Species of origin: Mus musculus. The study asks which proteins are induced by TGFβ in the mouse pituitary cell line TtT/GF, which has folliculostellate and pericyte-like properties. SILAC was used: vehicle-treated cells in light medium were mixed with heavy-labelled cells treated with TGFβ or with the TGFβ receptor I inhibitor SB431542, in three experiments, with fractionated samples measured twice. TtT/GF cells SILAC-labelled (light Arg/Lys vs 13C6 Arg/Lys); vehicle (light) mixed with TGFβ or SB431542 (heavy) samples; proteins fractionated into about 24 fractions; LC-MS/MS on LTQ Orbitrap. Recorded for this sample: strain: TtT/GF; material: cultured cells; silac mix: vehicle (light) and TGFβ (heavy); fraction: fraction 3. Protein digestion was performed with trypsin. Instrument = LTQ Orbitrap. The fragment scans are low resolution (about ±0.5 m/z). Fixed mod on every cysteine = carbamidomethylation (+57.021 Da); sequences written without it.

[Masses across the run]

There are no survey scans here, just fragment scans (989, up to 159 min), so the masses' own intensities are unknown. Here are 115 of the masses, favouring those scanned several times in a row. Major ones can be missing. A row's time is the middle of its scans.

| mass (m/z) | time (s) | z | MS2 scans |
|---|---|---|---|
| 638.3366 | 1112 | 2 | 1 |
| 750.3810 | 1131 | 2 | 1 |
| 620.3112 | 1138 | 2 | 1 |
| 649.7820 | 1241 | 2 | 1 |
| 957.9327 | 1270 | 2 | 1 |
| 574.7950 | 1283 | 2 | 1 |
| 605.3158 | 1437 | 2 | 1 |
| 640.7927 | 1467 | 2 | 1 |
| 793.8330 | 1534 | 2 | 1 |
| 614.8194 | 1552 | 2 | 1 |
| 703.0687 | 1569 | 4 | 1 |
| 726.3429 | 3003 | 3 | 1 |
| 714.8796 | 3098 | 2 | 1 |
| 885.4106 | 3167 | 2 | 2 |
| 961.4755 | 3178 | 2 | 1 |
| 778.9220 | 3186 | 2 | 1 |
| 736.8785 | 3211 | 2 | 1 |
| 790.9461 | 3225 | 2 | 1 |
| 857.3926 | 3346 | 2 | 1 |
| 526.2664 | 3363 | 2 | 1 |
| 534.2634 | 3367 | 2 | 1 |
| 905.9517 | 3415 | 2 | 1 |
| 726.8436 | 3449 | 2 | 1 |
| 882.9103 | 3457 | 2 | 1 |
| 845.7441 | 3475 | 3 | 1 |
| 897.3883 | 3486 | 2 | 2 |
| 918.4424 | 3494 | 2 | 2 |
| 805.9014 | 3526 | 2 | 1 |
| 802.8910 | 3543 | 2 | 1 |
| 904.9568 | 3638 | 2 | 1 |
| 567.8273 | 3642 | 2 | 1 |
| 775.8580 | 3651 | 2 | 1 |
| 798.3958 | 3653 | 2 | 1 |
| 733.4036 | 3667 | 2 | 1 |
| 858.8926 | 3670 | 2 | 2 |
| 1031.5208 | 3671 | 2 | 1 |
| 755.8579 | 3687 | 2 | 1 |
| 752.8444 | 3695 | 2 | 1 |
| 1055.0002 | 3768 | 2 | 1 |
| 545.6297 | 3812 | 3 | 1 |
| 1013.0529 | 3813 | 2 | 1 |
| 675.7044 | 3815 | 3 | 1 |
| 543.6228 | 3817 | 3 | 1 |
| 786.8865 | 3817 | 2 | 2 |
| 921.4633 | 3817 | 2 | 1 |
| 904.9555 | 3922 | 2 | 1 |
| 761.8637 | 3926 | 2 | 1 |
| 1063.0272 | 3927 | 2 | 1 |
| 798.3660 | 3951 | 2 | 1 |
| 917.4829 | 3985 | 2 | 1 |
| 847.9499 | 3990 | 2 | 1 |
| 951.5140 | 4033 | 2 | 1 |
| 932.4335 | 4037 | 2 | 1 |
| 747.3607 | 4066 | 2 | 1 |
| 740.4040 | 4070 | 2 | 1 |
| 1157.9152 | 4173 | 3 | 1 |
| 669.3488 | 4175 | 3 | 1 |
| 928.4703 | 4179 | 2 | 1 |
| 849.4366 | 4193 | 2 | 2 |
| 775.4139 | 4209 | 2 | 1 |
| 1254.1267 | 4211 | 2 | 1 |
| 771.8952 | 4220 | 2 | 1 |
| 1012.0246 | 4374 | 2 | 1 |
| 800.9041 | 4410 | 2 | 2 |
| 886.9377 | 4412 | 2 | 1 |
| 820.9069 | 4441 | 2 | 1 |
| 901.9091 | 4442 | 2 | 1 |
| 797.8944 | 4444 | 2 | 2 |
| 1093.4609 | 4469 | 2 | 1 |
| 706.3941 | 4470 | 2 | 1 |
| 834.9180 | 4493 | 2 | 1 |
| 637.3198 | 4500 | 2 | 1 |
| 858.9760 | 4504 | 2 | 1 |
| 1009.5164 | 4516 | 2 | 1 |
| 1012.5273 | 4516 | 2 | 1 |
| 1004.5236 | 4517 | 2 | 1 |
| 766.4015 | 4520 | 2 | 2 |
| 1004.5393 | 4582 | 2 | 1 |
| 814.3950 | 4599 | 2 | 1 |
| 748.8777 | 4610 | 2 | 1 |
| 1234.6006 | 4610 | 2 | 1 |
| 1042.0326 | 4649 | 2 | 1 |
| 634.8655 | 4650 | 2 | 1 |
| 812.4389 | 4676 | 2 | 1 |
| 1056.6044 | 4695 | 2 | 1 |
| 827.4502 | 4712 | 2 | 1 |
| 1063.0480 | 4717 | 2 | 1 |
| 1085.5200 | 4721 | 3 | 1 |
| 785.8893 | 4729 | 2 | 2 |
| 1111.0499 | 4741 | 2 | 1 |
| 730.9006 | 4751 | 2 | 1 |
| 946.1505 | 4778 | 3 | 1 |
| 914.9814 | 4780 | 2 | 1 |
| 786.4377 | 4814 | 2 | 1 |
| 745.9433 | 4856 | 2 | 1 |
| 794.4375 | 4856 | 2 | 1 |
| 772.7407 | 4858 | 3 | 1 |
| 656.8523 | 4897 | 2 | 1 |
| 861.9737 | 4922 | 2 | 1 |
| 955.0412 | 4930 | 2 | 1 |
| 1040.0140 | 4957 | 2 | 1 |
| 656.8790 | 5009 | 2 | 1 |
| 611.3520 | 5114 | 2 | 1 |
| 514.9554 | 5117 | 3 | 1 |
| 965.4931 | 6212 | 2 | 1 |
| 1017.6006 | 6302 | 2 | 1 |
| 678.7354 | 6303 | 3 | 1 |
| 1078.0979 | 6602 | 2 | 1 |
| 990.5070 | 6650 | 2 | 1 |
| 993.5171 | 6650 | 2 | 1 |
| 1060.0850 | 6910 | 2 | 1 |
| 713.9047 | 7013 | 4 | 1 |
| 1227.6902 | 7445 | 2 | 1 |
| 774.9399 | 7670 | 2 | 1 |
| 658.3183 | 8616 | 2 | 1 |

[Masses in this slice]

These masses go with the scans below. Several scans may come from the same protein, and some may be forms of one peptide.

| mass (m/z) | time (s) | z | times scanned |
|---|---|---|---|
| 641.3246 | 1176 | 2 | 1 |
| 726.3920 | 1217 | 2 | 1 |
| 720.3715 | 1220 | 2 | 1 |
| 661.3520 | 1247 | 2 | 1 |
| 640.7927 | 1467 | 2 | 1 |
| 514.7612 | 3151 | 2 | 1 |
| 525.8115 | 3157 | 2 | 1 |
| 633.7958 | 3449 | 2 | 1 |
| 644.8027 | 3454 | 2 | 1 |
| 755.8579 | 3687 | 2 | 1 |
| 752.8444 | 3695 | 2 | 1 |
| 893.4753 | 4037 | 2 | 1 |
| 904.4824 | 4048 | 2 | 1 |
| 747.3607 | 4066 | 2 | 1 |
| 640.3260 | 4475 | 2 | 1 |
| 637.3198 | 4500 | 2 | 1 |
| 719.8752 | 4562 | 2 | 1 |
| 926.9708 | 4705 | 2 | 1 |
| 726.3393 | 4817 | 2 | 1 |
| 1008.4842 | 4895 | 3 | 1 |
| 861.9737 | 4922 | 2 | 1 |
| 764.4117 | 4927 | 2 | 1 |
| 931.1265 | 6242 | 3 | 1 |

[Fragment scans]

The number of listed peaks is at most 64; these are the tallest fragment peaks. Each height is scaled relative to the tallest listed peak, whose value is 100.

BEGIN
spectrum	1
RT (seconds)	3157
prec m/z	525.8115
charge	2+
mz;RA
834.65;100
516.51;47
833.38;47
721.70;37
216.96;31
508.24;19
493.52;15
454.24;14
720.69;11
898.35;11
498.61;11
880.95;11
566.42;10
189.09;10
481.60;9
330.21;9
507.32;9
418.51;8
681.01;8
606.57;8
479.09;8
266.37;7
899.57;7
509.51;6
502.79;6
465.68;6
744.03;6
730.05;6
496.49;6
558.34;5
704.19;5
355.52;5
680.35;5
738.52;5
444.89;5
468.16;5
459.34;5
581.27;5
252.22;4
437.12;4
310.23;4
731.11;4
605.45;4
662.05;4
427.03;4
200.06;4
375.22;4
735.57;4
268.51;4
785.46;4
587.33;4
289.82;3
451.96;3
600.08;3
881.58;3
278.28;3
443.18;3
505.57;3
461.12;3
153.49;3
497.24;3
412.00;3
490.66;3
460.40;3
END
Annotated peaks: 834.65 [y7], 516.51 [p-H2O++], 721.70 [y6], 216.96 [b2], 493.52 [y4], 898.35 [b8], 189.09 [a2], 330.21 [b3], 606.57 [y5], 266.37 [y2], 558.34 [b5], 785.46 [b7], 881.58 [b8-NH3]
Rank 1: SEIDLNLIK(+6.02) - 99%

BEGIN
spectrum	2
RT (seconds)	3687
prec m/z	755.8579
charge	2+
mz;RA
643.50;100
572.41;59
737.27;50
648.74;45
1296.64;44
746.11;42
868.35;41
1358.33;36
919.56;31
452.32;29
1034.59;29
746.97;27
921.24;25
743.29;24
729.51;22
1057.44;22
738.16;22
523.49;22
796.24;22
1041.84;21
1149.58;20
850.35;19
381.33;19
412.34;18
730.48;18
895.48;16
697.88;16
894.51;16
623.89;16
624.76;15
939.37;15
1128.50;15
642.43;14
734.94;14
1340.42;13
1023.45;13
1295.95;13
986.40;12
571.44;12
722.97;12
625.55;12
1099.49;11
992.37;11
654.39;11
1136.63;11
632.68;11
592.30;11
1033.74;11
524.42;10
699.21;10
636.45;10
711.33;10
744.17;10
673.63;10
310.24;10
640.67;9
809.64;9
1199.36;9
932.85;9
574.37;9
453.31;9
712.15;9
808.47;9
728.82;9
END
Annotated peaks: 643.50 [y5], 572.41 [y4], 648.74 [y10++], 1296.64 [y10], 868.35 [b7], 919.56 [y7], 1034.59 [y8], 1149.58 [y9], 412.34 [y3], 1099.49 [b9], 592.30 [b5], 574.37 [b5-H2O]
Rank 1: ITFDDYIACCVK(+6.02) - 99%

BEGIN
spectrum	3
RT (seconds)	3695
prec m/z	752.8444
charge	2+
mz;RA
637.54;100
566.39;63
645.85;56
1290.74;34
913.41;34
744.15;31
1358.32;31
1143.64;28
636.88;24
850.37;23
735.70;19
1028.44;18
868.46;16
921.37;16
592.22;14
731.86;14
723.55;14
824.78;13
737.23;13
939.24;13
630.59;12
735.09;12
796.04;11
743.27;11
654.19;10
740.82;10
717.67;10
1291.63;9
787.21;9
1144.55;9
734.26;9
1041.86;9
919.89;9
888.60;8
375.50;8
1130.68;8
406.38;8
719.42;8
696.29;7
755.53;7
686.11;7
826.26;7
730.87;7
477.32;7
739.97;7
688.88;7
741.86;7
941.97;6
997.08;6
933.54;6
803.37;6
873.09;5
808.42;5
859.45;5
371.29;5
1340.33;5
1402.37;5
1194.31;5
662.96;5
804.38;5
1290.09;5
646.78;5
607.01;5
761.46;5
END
Against scan 2, this peptide measures about 6.03 Da lighter. Recurring here: scan 2's b5 and b7. Moved by the same mass: scan 2's y3 to 406.38, y4 to 566.39, y5 to 637.54, y7 to 913.41, y8 to 1028.44.
Annotated peaks: 637.54 [y5], 566.39 [y4], 645.85 [y10++], 1290.74 [y10], 913.41 [y7], 744.15 [p-H2O++], 1358.32 [b11], 1143.64 [y9], 850.37 [b7-H2O], 1028.44 [y8], 868.46 [b7], 921.37 [b8-H2O], 592.22 [b5], 737.23 [b6-H2O], 939.24 [b8], 1291.63 [y10 isotope], 1144.55 [y9 isotope], 406.38 [y3], 696.29 [y11++], 755.53 [b6], 477.32 [b4]
Rank 1: ITFDDYIACCVK - 99%

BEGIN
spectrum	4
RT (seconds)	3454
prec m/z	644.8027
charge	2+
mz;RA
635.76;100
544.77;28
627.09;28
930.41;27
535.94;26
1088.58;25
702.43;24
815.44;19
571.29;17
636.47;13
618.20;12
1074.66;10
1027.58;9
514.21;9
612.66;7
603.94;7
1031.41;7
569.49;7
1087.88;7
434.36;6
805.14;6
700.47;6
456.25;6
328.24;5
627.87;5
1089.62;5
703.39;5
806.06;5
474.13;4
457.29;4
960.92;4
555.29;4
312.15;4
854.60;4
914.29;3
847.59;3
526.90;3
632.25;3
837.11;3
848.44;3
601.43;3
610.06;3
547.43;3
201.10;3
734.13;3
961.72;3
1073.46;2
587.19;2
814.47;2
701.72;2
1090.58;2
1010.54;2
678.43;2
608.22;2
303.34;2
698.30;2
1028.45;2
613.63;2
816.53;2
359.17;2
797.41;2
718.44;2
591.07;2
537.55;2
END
Annotated peaks: 635.76 [p-H2O++], 544.77 [y9++], 930.41 [y7], 535.94 [y9-H2O++], 1088.58 [y9], 702.43 [y5], 815.44 [y6], 571.29 [y4], 1031.41 [y8], 700.47 [b7-H2O], 456.25 [b5-H2O], 328.24 [y2], 1089.62 [y9 isotope], 703.39 [y5 isotope], 601.43 [y10++], 201.10 [b2], 814.47 [b8-H2O], 816.53 [y6 isotope], 359.17 [b4], 797.41 [y6-H2O], 718.44 [b7]
Rank 1: SLGTDLMNEM(+15.99)R(+6.02) - 98%

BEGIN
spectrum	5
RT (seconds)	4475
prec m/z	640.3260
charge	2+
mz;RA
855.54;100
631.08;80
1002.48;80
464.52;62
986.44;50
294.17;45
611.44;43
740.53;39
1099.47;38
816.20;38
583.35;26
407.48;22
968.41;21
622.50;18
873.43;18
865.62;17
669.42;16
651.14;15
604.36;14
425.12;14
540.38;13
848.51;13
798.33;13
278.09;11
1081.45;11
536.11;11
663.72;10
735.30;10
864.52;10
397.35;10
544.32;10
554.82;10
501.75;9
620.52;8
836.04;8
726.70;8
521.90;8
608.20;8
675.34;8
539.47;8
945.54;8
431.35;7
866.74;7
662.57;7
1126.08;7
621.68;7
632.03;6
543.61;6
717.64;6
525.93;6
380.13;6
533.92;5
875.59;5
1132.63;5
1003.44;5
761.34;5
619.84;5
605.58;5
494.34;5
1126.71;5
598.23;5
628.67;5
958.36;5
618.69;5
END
Annotated peaks: 855.54 [y7], 631.08 [p-H2O++], 1002.48 [y8], 464.52 [y4], 986.44 [b9], 294.17 [y2], 611.44 [y5], 740.53 [y6], 1099.47 [b10], 816.20 [b7], 583.35 [y9++], 407.48 [y3], 968.41 [b9-H2O], 873.43 [b8], 669.42 [b6], 651.14 [b6-H2O], 425.12 [b4], 540.38 [b5], 798.33 [b7-H2O], 278.09 [b3], 1081.45 [b10-H2O], 397.35 [a4], 501.75 [y8++], 1003.44 [y8 isotope]
Rank 1: GGYFDEFGIIR(+6.02) - 99%

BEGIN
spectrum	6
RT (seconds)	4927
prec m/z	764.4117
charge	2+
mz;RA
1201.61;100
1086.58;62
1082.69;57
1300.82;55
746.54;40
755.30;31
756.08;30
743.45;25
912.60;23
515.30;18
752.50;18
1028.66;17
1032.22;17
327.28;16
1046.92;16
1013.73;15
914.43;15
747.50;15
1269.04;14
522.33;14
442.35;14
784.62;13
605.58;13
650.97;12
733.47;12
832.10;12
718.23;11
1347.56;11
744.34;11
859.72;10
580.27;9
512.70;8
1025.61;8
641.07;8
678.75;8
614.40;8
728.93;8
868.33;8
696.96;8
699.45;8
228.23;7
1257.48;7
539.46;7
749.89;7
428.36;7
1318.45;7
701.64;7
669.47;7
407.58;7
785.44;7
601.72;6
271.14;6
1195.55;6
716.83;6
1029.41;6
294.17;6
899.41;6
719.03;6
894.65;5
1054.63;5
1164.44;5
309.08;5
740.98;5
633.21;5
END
Annotated peaks: 1201.61 [y11], 1086.58 [y10], 1082.69 [b10-H2O], 1300.82 [y12], 755.30 [p-H2O++], 743.45 [y7], 515.30 [y5], 327.28 [b3], 1013.73 [b9], 914.43 [b8], 522.33 [b5-NH3], 442.35 [b4], 650.97 [y12++], 744.34 [y7 isotope], 614.40 [y6], 228.23 [b2], 539.46 [b5], 428.36 [y4], 669.47 [b6-NH3], 309.08 [b3-H2O]
Rank 1: NLVDPFVEVSFAGK(+6.02) - 99%

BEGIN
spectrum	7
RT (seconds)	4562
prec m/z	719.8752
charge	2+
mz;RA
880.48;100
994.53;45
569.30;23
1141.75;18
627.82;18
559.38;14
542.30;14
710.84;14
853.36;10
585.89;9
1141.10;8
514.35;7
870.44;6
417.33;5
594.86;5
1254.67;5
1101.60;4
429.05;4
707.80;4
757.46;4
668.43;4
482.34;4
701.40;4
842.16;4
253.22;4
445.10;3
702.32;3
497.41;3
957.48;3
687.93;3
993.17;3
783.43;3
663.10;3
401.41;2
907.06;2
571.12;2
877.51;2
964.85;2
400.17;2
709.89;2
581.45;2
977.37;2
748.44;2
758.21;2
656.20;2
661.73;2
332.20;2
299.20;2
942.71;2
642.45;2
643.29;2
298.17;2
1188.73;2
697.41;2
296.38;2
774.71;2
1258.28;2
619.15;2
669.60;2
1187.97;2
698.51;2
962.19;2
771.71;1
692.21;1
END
Annotated peaks: 880.48 [y7], 994.53 [y8], 569.30 [y4], 1141.75 [y9], 627.82 [y10++], 559.38 [b5], 542.30 [b5-NH3], 710.84 [p-H2O++], 853.36 [b8-NH3], 870.44 [b8], 417.33 [a4], 1254.67 [y10], 668.43 [y5], 482.34 [y3], 957.48 [b9], 783.43 [y6], 669.60 [y5 isotope]
Rank 1: LALFNPDVSWDR(+6.02) - 99%

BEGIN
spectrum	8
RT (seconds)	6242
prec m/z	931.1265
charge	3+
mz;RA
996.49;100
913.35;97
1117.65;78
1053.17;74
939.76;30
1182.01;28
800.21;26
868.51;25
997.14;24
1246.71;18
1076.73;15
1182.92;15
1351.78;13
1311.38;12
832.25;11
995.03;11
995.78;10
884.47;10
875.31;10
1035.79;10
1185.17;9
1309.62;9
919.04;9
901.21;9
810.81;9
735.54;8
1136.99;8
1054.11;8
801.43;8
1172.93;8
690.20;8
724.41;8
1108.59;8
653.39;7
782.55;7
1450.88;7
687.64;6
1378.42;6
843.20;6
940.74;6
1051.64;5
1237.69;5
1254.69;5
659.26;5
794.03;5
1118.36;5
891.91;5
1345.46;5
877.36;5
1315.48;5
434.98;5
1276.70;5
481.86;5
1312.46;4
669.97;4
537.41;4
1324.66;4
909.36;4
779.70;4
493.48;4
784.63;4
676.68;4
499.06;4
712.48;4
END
Annotated peaks: 996.49 [y17++], 913.35 [b8], 1117.65 [y19++], 1053.17 [y18++], 939.76 [y16++], 1182.01 [y20++], 800.21 [b7], 1246.71 [y21++], 1076.73 [y9 or b19-H2O++], 1351.78 [y11], 1311.38 [y22++], 1309.62 [b12-H2O], 735.54 [y6]
Rank 1: GIEEEEILPGFILCDLNNLCHSGR(+6.02) - 99%

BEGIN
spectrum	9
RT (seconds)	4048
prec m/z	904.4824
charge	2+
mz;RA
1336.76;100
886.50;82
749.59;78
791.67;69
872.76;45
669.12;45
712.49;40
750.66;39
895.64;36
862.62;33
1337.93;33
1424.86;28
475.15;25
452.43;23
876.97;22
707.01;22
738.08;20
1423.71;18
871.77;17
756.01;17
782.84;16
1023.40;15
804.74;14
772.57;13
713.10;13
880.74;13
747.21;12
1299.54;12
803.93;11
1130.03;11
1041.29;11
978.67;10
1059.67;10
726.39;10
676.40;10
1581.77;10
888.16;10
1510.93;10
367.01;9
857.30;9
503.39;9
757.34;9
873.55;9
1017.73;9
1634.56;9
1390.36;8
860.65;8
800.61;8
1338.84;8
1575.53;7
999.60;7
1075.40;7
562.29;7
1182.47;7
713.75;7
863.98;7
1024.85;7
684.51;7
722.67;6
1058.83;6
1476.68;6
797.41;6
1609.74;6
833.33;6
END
Annotated peaks: 1336.76 [y12], 749.59 [y7], 791.67 [y15++], 669.12 [y12++], 712.49 [y13++], 750.66 [y7 isotope], 895.64 [p-H2O++], 862.62 [y8], 1337.93 [y12 isotope], 452.43 [y4], 1423.71 [y13], 756.01 [y14++], 1059.67 [b10], 1581.77 [y15], 1510.93 [y14], 684.51 [b7], 1609.74 [b16-H2O]
Rank 1: IIASSPDM(+15.99)DLPTVSALR(+6.02) - 98%

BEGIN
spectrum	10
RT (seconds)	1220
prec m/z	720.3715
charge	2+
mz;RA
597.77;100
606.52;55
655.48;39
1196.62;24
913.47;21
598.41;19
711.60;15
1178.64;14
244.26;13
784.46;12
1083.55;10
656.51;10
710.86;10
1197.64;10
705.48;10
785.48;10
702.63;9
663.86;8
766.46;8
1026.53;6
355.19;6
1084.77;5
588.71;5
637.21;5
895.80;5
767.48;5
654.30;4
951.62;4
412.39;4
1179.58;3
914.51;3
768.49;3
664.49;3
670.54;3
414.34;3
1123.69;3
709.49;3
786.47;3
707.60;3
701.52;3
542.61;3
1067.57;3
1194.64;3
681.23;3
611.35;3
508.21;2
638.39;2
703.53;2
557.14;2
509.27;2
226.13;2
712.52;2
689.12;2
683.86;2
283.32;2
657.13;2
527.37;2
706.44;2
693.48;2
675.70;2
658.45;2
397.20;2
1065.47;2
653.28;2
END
Annotated peaks: 606.52 [y11++], 655.48 [y6], 1196.62 [b11], 913.47 [y8], 711.60 [p-H2O++], 1178.64 [b11-H2O], 244.26 [y2], 784.46 [y7], 1083.55 [y10], 656.51 [y6 isotope], 1197.64 [b11 isotope], 663.86 [y12++], 766.46 [y7-H2O], 1026.53 [y9], 355.19 [y3-H2O], 914.51 [y8 isotope], 414.34 [b4], 1067.57 [b10], 1194.64 [y11-NH3], 226.13 [y2-H2O], 527.37 [b5], 397.20 [b4-NH3]
Rank 1: IDQGLEEPGKEPK - 99%

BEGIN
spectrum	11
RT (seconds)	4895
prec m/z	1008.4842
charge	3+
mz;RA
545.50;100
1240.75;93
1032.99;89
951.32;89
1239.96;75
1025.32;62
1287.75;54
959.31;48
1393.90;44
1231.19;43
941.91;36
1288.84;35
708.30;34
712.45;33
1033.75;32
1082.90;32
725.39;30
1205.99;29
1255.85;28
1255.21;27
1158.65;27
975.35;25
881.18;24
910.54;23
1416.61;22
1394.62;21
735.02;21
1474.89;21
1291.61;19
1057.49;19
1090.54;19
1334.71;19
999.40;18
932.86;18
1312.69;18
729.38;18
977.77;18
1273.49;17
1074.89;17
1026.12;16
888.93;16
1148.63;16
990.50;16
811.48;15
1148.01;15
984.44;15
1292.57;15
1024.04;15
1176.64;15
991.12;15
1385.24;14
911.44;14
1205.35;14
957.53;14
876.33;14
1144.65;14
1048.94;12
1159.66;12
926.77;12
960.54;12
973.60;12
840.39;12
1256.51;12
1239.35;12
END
Annotated peaks: 545.50 [y5], 1032.99 [y18++], 1239.96 [b23++], 959.31 [b10], 1393.90 [b26++], 1231.19 [b23-H2O++], 708.30 [y6], 1082.90 [y19++], 1205.99 [y21++], 1255.21 [y22++], 1158.65 [b22++], 910.54 [y8], 1057.49 [y9 or b20++], 729.38 [b8], 1273.49 [y11], 888.93 [y15++], 1148.01 [y20++], 984.44 [y17++ or b19++], 911.44 [y8 isotope], 876.33 [b17++], 1144.65 [y10], 840.39 [y14++], 1256.51 [y11-NH3]
Rank 1: SGDAAIVDMVPGK(+6.02)PM(+15.99)CVESFSDYPPLGR(+6.02) - 90%

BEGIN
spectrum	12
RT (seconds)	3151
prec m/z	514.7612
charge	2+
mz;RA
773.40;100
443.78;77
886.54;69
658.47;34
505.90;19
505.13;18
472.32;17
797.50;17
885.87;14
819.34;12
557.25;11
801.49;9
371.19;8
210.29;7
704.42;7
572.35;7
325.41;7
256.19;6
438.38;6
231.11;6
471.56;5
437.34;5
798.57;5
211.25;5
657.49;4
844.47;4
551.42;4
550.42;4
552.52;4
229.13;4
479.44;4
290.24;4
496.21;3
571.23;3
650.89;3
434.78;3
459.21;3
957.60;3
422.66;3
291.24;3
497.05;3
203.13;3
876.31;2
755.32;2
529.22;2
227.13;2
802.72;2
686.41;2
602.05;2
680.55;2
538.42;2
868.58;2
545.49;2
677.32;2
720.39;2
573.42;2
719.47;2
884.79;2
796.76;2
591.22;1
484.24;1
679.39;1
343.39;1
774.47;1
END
Annotated peaks: 773.40 [y6], 443.78 [y7++], 886.54 [y7], 658.47 [y5], 505.90 [p-H2O++], 472.32 [y4], 819.34 [b7], 557.25 [b5], 801.49 [b7-H2O], 371.19 [b4], 210.29 [y2], 704.42 [b6], 325.41 [y3], 256.19 [b3], 957.60 [y8], 876.31 [b8], 755.32 [y6-H2O], 686.41 [b6-H2O], 868.58 [y7-H2O], 774.47 [y6 isotope]
Rank 1: AAIDWFDGK(+6.02) - 99%

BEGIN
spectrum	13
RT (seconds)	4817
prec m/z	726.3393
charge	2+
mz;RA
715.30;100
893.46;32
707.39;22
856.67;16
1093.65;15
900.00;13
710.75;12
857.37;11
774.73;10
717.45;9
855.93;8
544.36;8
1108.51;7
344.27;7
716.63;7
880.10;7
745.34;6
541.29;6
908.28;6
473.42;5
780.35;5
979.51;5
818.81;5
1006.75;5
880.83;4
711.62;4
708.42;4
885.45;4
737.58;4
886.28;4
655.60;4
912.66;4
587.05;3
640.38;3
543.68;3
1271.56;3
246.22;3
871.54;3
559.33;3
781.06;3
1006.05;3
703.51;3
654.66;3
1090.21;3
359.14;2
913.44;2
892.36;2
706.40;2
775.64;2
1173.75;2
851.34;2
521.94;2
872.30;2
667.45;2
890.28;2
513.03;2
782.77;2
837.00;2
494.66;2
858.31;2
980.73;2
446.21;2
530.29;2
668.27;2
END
Annotated peaks: 893.46 [y6], 707.39 [y5], 1093.65 [y8], 717.45 [p-H2O++], 544.36 [y4], 1108.51 [b9], 344.27 [y2], 745.34 [b6], 541.29 [b5-H2O], 473.42 [y3], 979.51 [b8], 708.42 [y5 isotope], 640.38 [y9++], 1271.56 [b10], 559.33 [b5], 359.14 [b3], 446.21 [b4]
Rank 1: DGWSLWYAEYR(+6.02) - 99%

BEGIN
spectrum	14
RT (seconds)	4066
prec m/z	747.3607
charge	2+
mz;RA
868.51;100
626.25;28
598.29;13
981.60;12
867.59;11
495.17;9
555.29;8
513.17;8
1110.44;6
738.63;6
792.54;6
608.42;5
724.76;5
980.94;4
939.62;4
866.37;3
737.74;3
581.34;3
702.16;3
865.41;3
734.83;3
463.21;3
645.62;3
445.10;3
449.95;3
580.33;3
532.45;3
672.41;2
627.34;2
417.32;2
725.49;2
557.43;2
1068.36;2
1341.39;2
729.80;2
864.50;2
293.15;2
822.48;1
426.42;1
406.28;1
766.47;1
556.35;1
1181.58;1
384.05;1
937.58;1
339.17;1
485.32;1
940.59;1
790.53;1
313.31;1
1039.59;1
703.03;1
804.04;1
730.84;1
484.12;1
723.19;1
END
Annotated peaks: 868.51 [y7], 626.25 [b5], 598.29 [a5], 981.60 [y8], 495.17 [b4-H2O], 513.17 [b4], 1110.44 [y9], 608.42 [b5-H2O], 672.41 [y5], 627.34 [b5 isotope], 557.43 [y4]
Rank 1: YGYEIPVDMLCK(+6.02) - 99%

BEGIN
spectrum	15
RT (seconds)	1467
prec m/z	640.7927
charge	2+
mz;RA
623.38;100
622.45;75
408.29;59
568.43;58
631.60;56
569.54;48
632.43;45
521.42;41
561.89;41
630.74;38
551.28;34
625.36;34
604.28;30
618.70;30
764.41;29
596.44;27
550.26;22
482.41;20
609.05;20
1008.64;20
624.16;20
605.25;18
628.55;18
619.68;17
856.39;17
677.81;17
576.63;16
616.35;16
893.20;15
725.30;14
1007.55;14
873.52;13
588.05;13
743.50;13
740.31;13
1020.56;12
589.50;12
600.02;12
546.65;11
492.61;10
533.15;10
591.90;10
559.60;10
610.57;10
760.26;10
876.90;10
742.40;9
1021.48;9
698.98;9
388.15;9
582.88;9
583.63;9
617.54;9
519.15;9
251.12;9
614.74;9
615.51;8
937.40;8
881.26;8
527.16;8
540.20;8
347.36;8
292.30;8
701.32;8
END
Annotated peaks: 408.29 [y3], 631.60 [p-H2O++], 521.42 [y4], 561.89 [y10++], 604.28 [b6], 764.41 [y7], 1008.64 [y9], 856.39 [b9-NH3], 873.52 [b9], 1020.56 [b10], 760.26 [b8], 742.40 [b8-H2O], 1021.48 [b10 isotope], 388.15 [b4]
Rank 1: SANDESGVIM(+15.99)NK - 99%

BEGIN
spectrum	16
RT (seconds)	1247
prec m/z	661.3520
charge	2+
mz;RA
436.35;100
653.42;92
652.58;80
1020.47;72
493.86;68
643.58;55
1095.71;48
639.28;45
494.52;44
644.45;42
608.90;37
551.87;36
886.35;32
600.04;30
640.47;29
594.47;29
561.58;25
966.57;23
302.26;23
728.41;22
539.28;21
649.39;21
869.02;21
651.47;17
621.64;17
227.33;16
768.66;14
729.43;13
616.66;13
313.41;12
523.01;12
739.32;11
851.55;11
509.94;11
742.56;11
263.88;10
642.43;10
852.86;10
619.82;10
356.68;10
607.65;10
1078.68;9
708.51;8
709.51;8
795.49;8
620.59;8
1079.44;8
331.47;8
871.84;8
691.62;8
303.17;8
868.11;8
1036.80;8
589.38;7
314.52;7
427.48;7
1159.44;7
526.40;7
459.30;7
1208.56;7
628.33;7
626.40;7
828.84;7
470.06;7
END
Annotated peaks: 436.35 [y4], 652.58 [p-H2O++], 1020.47 [b9], 1095.71 [y10], 608.90 [b11++], 886.35 [b8], 966.57 [y9], 302.26 [y3], 649.39 [y6-NH3], 227.33 [b2], 739.32 [b7-H2O], 795.49 [y7], 1208.56 [y11], 628.33 [a6]
Rank 1: IIENGETEK(+6.02)PVS - 99%

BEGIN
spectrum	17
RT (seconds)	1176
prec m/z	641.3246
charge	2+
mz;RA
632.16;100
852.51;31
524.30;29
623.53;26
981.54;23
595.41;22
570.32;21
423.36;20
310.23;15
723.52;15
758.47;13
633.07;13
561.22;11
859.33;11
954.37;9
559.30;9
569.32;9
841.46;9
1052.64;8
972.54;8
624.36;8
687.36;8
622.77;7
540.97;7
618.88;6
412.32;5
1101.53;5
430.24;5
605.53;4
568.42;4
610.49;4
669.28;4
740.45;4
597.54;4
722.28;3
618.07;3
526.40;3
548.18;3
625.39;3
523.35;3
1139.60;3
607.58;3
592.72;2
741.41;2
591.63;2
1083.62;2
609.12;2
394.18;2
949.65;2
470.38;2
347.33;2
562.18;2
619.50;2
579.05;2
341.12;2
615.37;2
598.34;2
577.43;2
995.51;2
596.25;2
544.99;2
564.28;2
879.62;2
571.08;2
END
Annotated peaks: 632.16 [p-H2O++], 852.51 [y7], 524.30 [y4], 981.54 [y8], 595.41 [y5], 570.32 [y10++], 423.36 [y3], 310.23 [y2], 723.52 [y6], 758.47 [b8], 859.33 [b9], 559.30 [b6], 841.46 [b9-H2O], 1052.64 [y9], 972.54 [b10], 687.36 [b7], 412.32 [b5-H2O], 1101.53 [b11], 430.24 [b5], 669.28 [b7-H2O], 740.45 [b8-H2O], 1139.60 [y10], 1083.62 [b11-H2O], 577.43 [y5-H2O], 596.25 [y5 isotope]
Rank 1: AASAEEQATIER(+6.02) - 99%

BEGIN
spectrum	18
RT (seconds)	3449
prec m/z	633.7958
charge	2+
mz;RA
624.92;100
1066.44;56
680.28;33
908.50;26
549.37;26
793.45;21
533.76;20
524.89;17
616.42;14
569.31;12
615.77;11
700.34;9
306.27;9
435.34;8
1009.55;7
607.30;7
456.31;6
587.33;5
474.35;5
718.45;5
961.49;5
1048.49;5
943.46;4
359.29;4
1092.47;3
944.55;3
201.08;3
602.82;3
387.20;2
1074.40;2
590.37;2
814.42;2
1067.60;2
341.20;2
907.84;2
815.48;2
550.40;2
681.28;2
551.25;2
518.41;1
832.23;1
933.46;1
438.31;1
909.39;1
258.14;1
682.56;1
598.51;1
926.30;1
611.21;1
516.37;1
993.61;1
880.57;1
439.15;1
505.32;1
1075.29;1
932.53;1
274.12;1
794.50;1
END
Compared with scan 4, the neutral mass is about 22.01 Da lighter. The peaks in common include scan 4's b2, b4 and b7. Shifted by that mass: scan 4's y2 to 306.27, y4 to 549.37, y5 to 680.28, y6 to 793.45, y7 to 908.50.
Annotated peaks: 624.92 [p-H2O++], 1066.44 [y9], 680.28 [y5], 908.50 [y7], 549.37 [y4], 793.45 [y6], 533.76 [y9++], 524.89 [y9-H2O++], 569.31 [b6-H2O], 700.34 [b7-H2O], 306.27 [y2], 435.34 [y3], 1009.55 [y8], 456.31 [b5-H2O], 587.33 [b6], 474.35 [b5], 718.45 [b7], 961.49 [b9], 1048.49 [y9-H2O], 943.46 [b9-H2O], 359.29 [b4], 1092.47 [b10], 201.08 [b2], 590.37 [y10++], 814.42 [b8-H2O], 1067.60 [y9 isotope], 550.40 [y4 isotope], 681.28 [y5 isotope], 909.39 [y7 isotope], 794.50 [y6 isotope]
Rank 1: SLGTDLMNEMR - 99%

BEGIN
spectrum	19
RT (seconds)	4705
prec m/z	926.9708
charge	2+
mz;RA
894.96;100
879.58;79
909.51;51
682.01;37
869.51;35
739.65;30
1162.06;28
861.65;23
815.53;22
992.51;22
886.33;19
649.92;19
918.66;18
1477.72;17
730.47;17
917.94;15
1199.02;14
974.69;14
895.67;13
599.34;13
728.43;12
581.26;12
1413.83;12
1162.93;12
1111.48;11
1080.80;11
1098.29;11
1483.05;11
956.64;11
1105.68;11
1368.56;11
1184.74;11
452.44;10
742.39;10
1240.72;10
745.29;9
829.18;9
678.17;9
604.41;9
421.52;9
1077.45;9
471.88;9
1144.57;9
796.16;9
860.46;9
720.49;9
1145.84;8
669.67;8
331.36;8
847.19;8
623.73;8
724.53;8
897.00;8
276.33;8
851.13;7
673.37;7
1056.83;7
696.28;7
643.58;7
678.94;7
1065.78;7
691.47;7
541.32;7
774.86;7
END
Annotated peaks: 879.58 [y7], 682.01 [y12++], 869.51 [y15++], 739.65 [y13++], 861.65 [b8], 992.51 [y8], 1477.72 [y13], 730.47 [b7-H2O], 917.94 [p-H2O++], 974.69 [b9], 1483.05 [b13], 956.64 [b9-H2O], 1105.68 [y9], 742.39 [y6], 1240.72 [b11], 796.16 [y14++], 720.49 [a7], 724.53 [y6-H2O], 851.13 [b15++], 673.37 [b6-H2O], 691.47 [b6]
Rank 1: DFIDSLGLLHEQNM(+15.99)AK(+6.02) - 90%

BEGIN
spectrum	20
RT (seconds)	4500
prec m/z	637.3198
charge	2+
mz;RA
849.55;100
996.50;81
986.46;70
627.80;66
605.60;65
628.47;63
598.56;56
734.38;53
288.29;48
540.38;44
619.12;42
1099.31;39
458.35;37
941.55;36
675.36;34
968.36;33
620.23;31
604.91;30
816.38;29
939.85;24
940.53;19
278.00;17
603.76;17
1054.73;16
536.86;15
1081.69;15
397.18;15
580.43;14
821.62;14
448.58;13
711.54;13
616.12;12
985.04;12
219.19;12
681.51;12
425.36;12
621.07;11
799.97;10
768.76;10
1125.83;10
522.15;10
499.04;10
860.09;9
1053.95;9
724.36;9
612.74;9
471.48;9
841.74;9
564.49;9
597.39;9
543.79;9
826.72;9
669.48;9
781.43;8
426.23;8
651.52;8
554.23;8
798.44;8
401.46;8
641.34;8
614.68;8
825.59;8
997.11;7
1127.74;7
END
Relative to scan 5, this peptide measures about 6.01 Da lighter. Shared peaks include scan 5's b3, b5, b6, b7, b9 and b10. Shifted by that mass: scan 5's y2 to 288.29, y3 to 401.46, y4 to 458.35, y5 to 605.60, y6 to 734.38.
Annotated peaks: 849.55 [y7], 996.50 [y8], 986.46 [b9], 605.60 [y5], 628.47 [p-H2O++], 734.38 [y6], 288.29 [y2], 540.38 [b5], 1099.31 [b10], 458.35 [y4], 968.36 [b9-H2O], 816.38 [b7], 278.00 [b3], 397.18 [a4], 580.43 [y9++], 425.36 [b4 or y7++], 522.15 [b5-H2O], 499.04 [y8++], 669.48 [b6], 798.44 [b7-H2O], 401.46 [y3], 641.34 [a6]
Rank 1: GGYFDEFGIIR - 90%

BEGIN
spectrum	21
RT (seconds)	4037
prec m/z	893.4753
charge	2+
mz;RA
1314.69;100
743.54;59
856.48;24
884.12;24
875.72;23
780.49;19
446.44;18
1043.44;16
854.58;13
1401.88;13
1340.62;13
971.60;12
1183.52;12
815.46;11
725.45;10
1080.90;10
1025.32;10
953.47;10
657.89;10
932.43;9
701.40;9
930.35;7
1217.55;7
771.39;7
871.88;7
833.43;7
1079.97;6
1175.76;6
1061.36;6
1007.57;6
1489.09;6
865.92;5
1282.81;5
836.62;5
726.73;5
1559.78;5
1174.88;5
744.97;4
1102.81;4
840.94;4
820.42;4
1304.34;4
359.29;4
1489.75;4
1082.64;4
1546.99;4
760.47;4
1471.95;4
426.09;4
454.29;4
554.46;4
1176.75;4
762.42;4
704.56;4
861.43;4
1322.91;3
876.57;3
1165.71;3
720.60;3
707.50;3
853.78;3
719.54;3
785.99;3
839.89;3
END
Against scan 9, the neutral mass is about 22.01 Da lighter. Shifted by that mass, divided by the ion's charge: scan 9's y12 to 1314.69, y12++ to 657.89, y13 to 1401.88, y13++ to 701.40, y14++ to 744.97.
Annotated peaks: 1314.69 [y12], 743.54 [y7], 856.48 [y8], 780.49 [y15++], 446.44 [y4], 1043.44 [b10], 1401.88 [y13], 1340.62 [b13], 971.60 [y9], 815.46 [b8], 725.45 [y7-H2O], 1025.32 [b10-H2O], 953.47 [y9-H2O], 657.89 [y12++], 701.40 [y13++], 930.35 [b9], 1217.55 [y11], 1559.78 [y15], 744.97 [y14++], 359.29 [y3], 454.29 [b5-H2O]
Rank 1: IIASSPDMDLPTVSALR - 99%

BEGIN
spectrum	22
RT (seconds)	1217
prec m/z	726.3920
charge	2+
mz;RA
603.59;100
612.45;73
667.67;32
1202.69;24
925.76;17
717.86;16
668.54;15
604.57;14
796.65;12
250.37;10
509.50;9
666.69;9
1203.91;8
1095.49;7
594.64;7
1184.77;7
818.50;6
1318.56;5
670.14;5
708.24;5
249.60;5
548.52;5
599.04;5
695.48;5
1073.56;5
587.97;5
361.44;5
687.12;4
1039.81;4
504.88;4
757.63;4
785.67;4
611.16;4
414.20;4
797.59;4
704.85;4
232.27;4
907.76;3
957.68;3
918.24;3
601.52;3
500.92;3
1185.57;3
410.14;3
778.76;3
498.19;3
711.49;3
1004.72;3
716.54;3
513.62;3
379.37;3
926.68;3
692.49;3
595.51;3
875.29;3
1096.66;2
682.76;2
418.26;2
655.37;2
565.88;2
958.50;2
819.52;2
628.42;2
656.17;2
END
Compared with scan 10, the neutral mass is about 12.04 Da heavier. Shifted by that mass, divided by the ion's charge: scan 10's y6 to 667.67, y7 to 796.65, y8 to 925.76, y11++ to 612.45, y12++ to 670.14.
Annotated peaks: 603.59 [y11-H2O++], 612.45 [y11++], 667.67 [y6], 1202.69 [b11], 925.76 [y8], 717.86 [p-H2O++], 668.54 [y6 isotope], 796.65 [y7], 250.37 [y2], 509.50 [b5-H2O], 1184.77 [b11-H2O], 670.14 [y12++], 548.52 [y10++], 361.44 [y3-H2O], 785.67 [b7], 797.59 [y7 isotope], 232.27 [y2-H2O], 907.76 [y8-H2O], 1185.57 [b11-H2O isotope], 513.62 [y4], 379.37 [y3], 926.68 [y8 isotope]
Rank 1: IDQGLEEPGK(+6.02)EPK(+6.02) - 99%

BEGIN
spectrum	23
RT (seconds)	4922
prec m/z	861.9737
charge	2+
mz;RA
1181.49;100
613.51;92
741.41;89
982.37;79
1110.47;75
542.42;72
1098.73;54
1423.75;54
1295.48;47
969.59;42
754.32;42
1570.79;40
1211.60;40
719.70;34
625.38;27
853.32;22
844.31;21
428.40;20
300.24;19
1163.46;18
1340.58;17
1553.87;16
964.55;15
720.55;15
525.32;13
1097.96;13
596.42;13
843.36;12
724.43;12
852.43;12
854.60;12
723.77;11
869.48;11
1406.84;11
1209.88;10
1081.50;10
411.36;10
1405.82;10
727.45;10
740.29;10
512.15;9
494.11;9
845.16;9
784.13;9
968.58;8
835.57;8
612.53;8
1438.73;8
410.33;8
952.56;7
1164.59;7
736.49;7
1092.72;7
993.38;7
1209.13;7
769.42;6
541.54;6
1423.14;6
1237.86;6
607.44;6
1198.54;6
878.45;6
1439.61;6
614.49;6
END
Annotated peaks: 1181.49 [b11], 613.51 [y5], 741.41 [y6], 982.37 [b9], 1110.47 [b10], 542.42 [y4], 1098.73 [y9], 1423.75 [b13], 1295.48 [b12], 969.59 [y8], 754.32 [b7], 1570.79 [b14], 1211.60 [y10], 625.38 [b6], 428.40 [y3], 300.24 [y2], 1340.58 [y11], 1553.87 [b14-NH3], 964.55 [b9-H2O], 525.32 [y4-NH3], 596.42 [y5-NH3], 724.43 [y6-NH3], 854.60 [y7], 869.48 [b8], 1406.84 [b13-NH3], 1081.50 [y9-NH3], 411.36 [y3-NH3], 1405.82 [b13-H2O], 727.45 [y12++], 512.15 [b5], 494.11 [b5-H2O], 784.13 [y13++], 410.33 [y3-H2O], 952.56 [y8-NH3], 736.49 [b7-H2O], 1092.72 [b10-H2O], 607.44 [b6-H2O], 614.49 [y5 isotope]
Rank 1: GVLLEIEDLQANQFK(+6.02) - 99%

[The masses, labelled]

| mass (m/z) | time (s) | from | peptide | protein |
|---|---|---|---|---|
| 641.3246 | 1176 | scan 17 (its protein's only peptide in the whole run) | AASAEEQATIER(+6.02) | Mrps7 (rests on one peptide) |
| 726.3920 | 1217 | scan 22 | IDQGLEEPGK(+6.02)EPK(+6.02) | Nes |
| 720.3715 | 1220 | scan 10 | IDQGLEEPGKEPK | Nes |
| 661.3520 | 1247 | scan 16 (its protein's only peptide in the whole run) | IIENGETEK(+6.02)PVS | Rexo2 (rests on one peptide) |
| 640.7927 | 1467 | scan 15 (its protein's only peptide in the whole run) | SANDESGVIM(+15.99)NK | Raet1a (or a close relative) (rests on one peptide) |
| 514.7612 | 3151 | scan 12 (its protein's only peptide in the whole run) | AAIDWFDGK(+6.02) | Fus (rests on one peptide) |
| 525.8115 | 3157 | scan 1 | SEIDLNLIK(+6.02) | Anxa8 |
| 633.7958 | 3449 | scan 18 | SLGTDLMNEMR | Itgb1 |
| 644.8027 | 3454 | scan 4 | SLGTDLMNEM(+15.99)R(+6.02) | Itgb1 |
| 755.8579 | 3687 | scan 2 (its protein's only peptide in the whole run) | ITFDDYIACCVK(+6.02) | Sri (rests on one peptide) |
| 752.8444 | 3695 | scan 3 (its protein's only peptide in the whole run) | ITFDDYIACCVK | Sri (rests on one peptide) |
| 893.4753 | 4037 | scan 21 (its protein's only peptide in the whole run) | IIASSPDMDLPTVSALR | Pycr2 (rests on one peptide) |
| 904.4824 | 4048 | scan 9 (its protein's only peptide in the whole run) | IIASSPDM(+15.99)DLPTVSALR(+6.02) | Pycr2 (rests on one peptide) |
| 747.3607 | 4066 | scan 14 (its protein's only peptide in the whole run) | YGYEIPVDMLCK(+6.02) | Psma6 (rests on one peptide) |
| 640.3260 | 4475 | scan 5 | GGYFDEFGIIR(+6.02) | G6pdx (or a close relative) |
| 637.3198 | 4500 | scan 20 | GGYFDEFGIIR | G6pdx (or a close relative) |
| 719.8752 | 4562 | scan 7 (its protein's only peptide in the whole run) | LALFNPDVSWDR(+6.02) | Ndufa4 (rests on one peptide) |
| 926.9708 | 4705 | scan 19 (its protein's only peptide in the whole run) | DFIDSLGLLHEQNM(+15.99)AK(+6.02) | Eif3m (rests on one peptide) |
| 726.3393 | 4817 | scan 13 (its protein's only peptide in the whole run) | DGWSLWYAEYR(+6.02) | Eef1g (rests on one peptide) |
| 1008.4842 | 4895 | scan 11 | SGDAAIVDMVPGK(+6.02)PM(+15.99)CVESFSDYPPLGR(+6.02) | Eef1a1 |
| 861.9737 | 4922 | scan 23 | GVLLEIEDLQANQFK(+6.02) | Iqgap1 |
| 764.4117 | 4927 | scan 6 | NLVDPFVEVSFAGK(+6.02) | Myof (or a close relative) |
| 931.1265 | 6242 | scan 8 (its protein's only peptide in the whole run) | GIEEEEILPGFILCDLNNLCHSGR(+6.02) | Gspt1 (rests on one peptide) |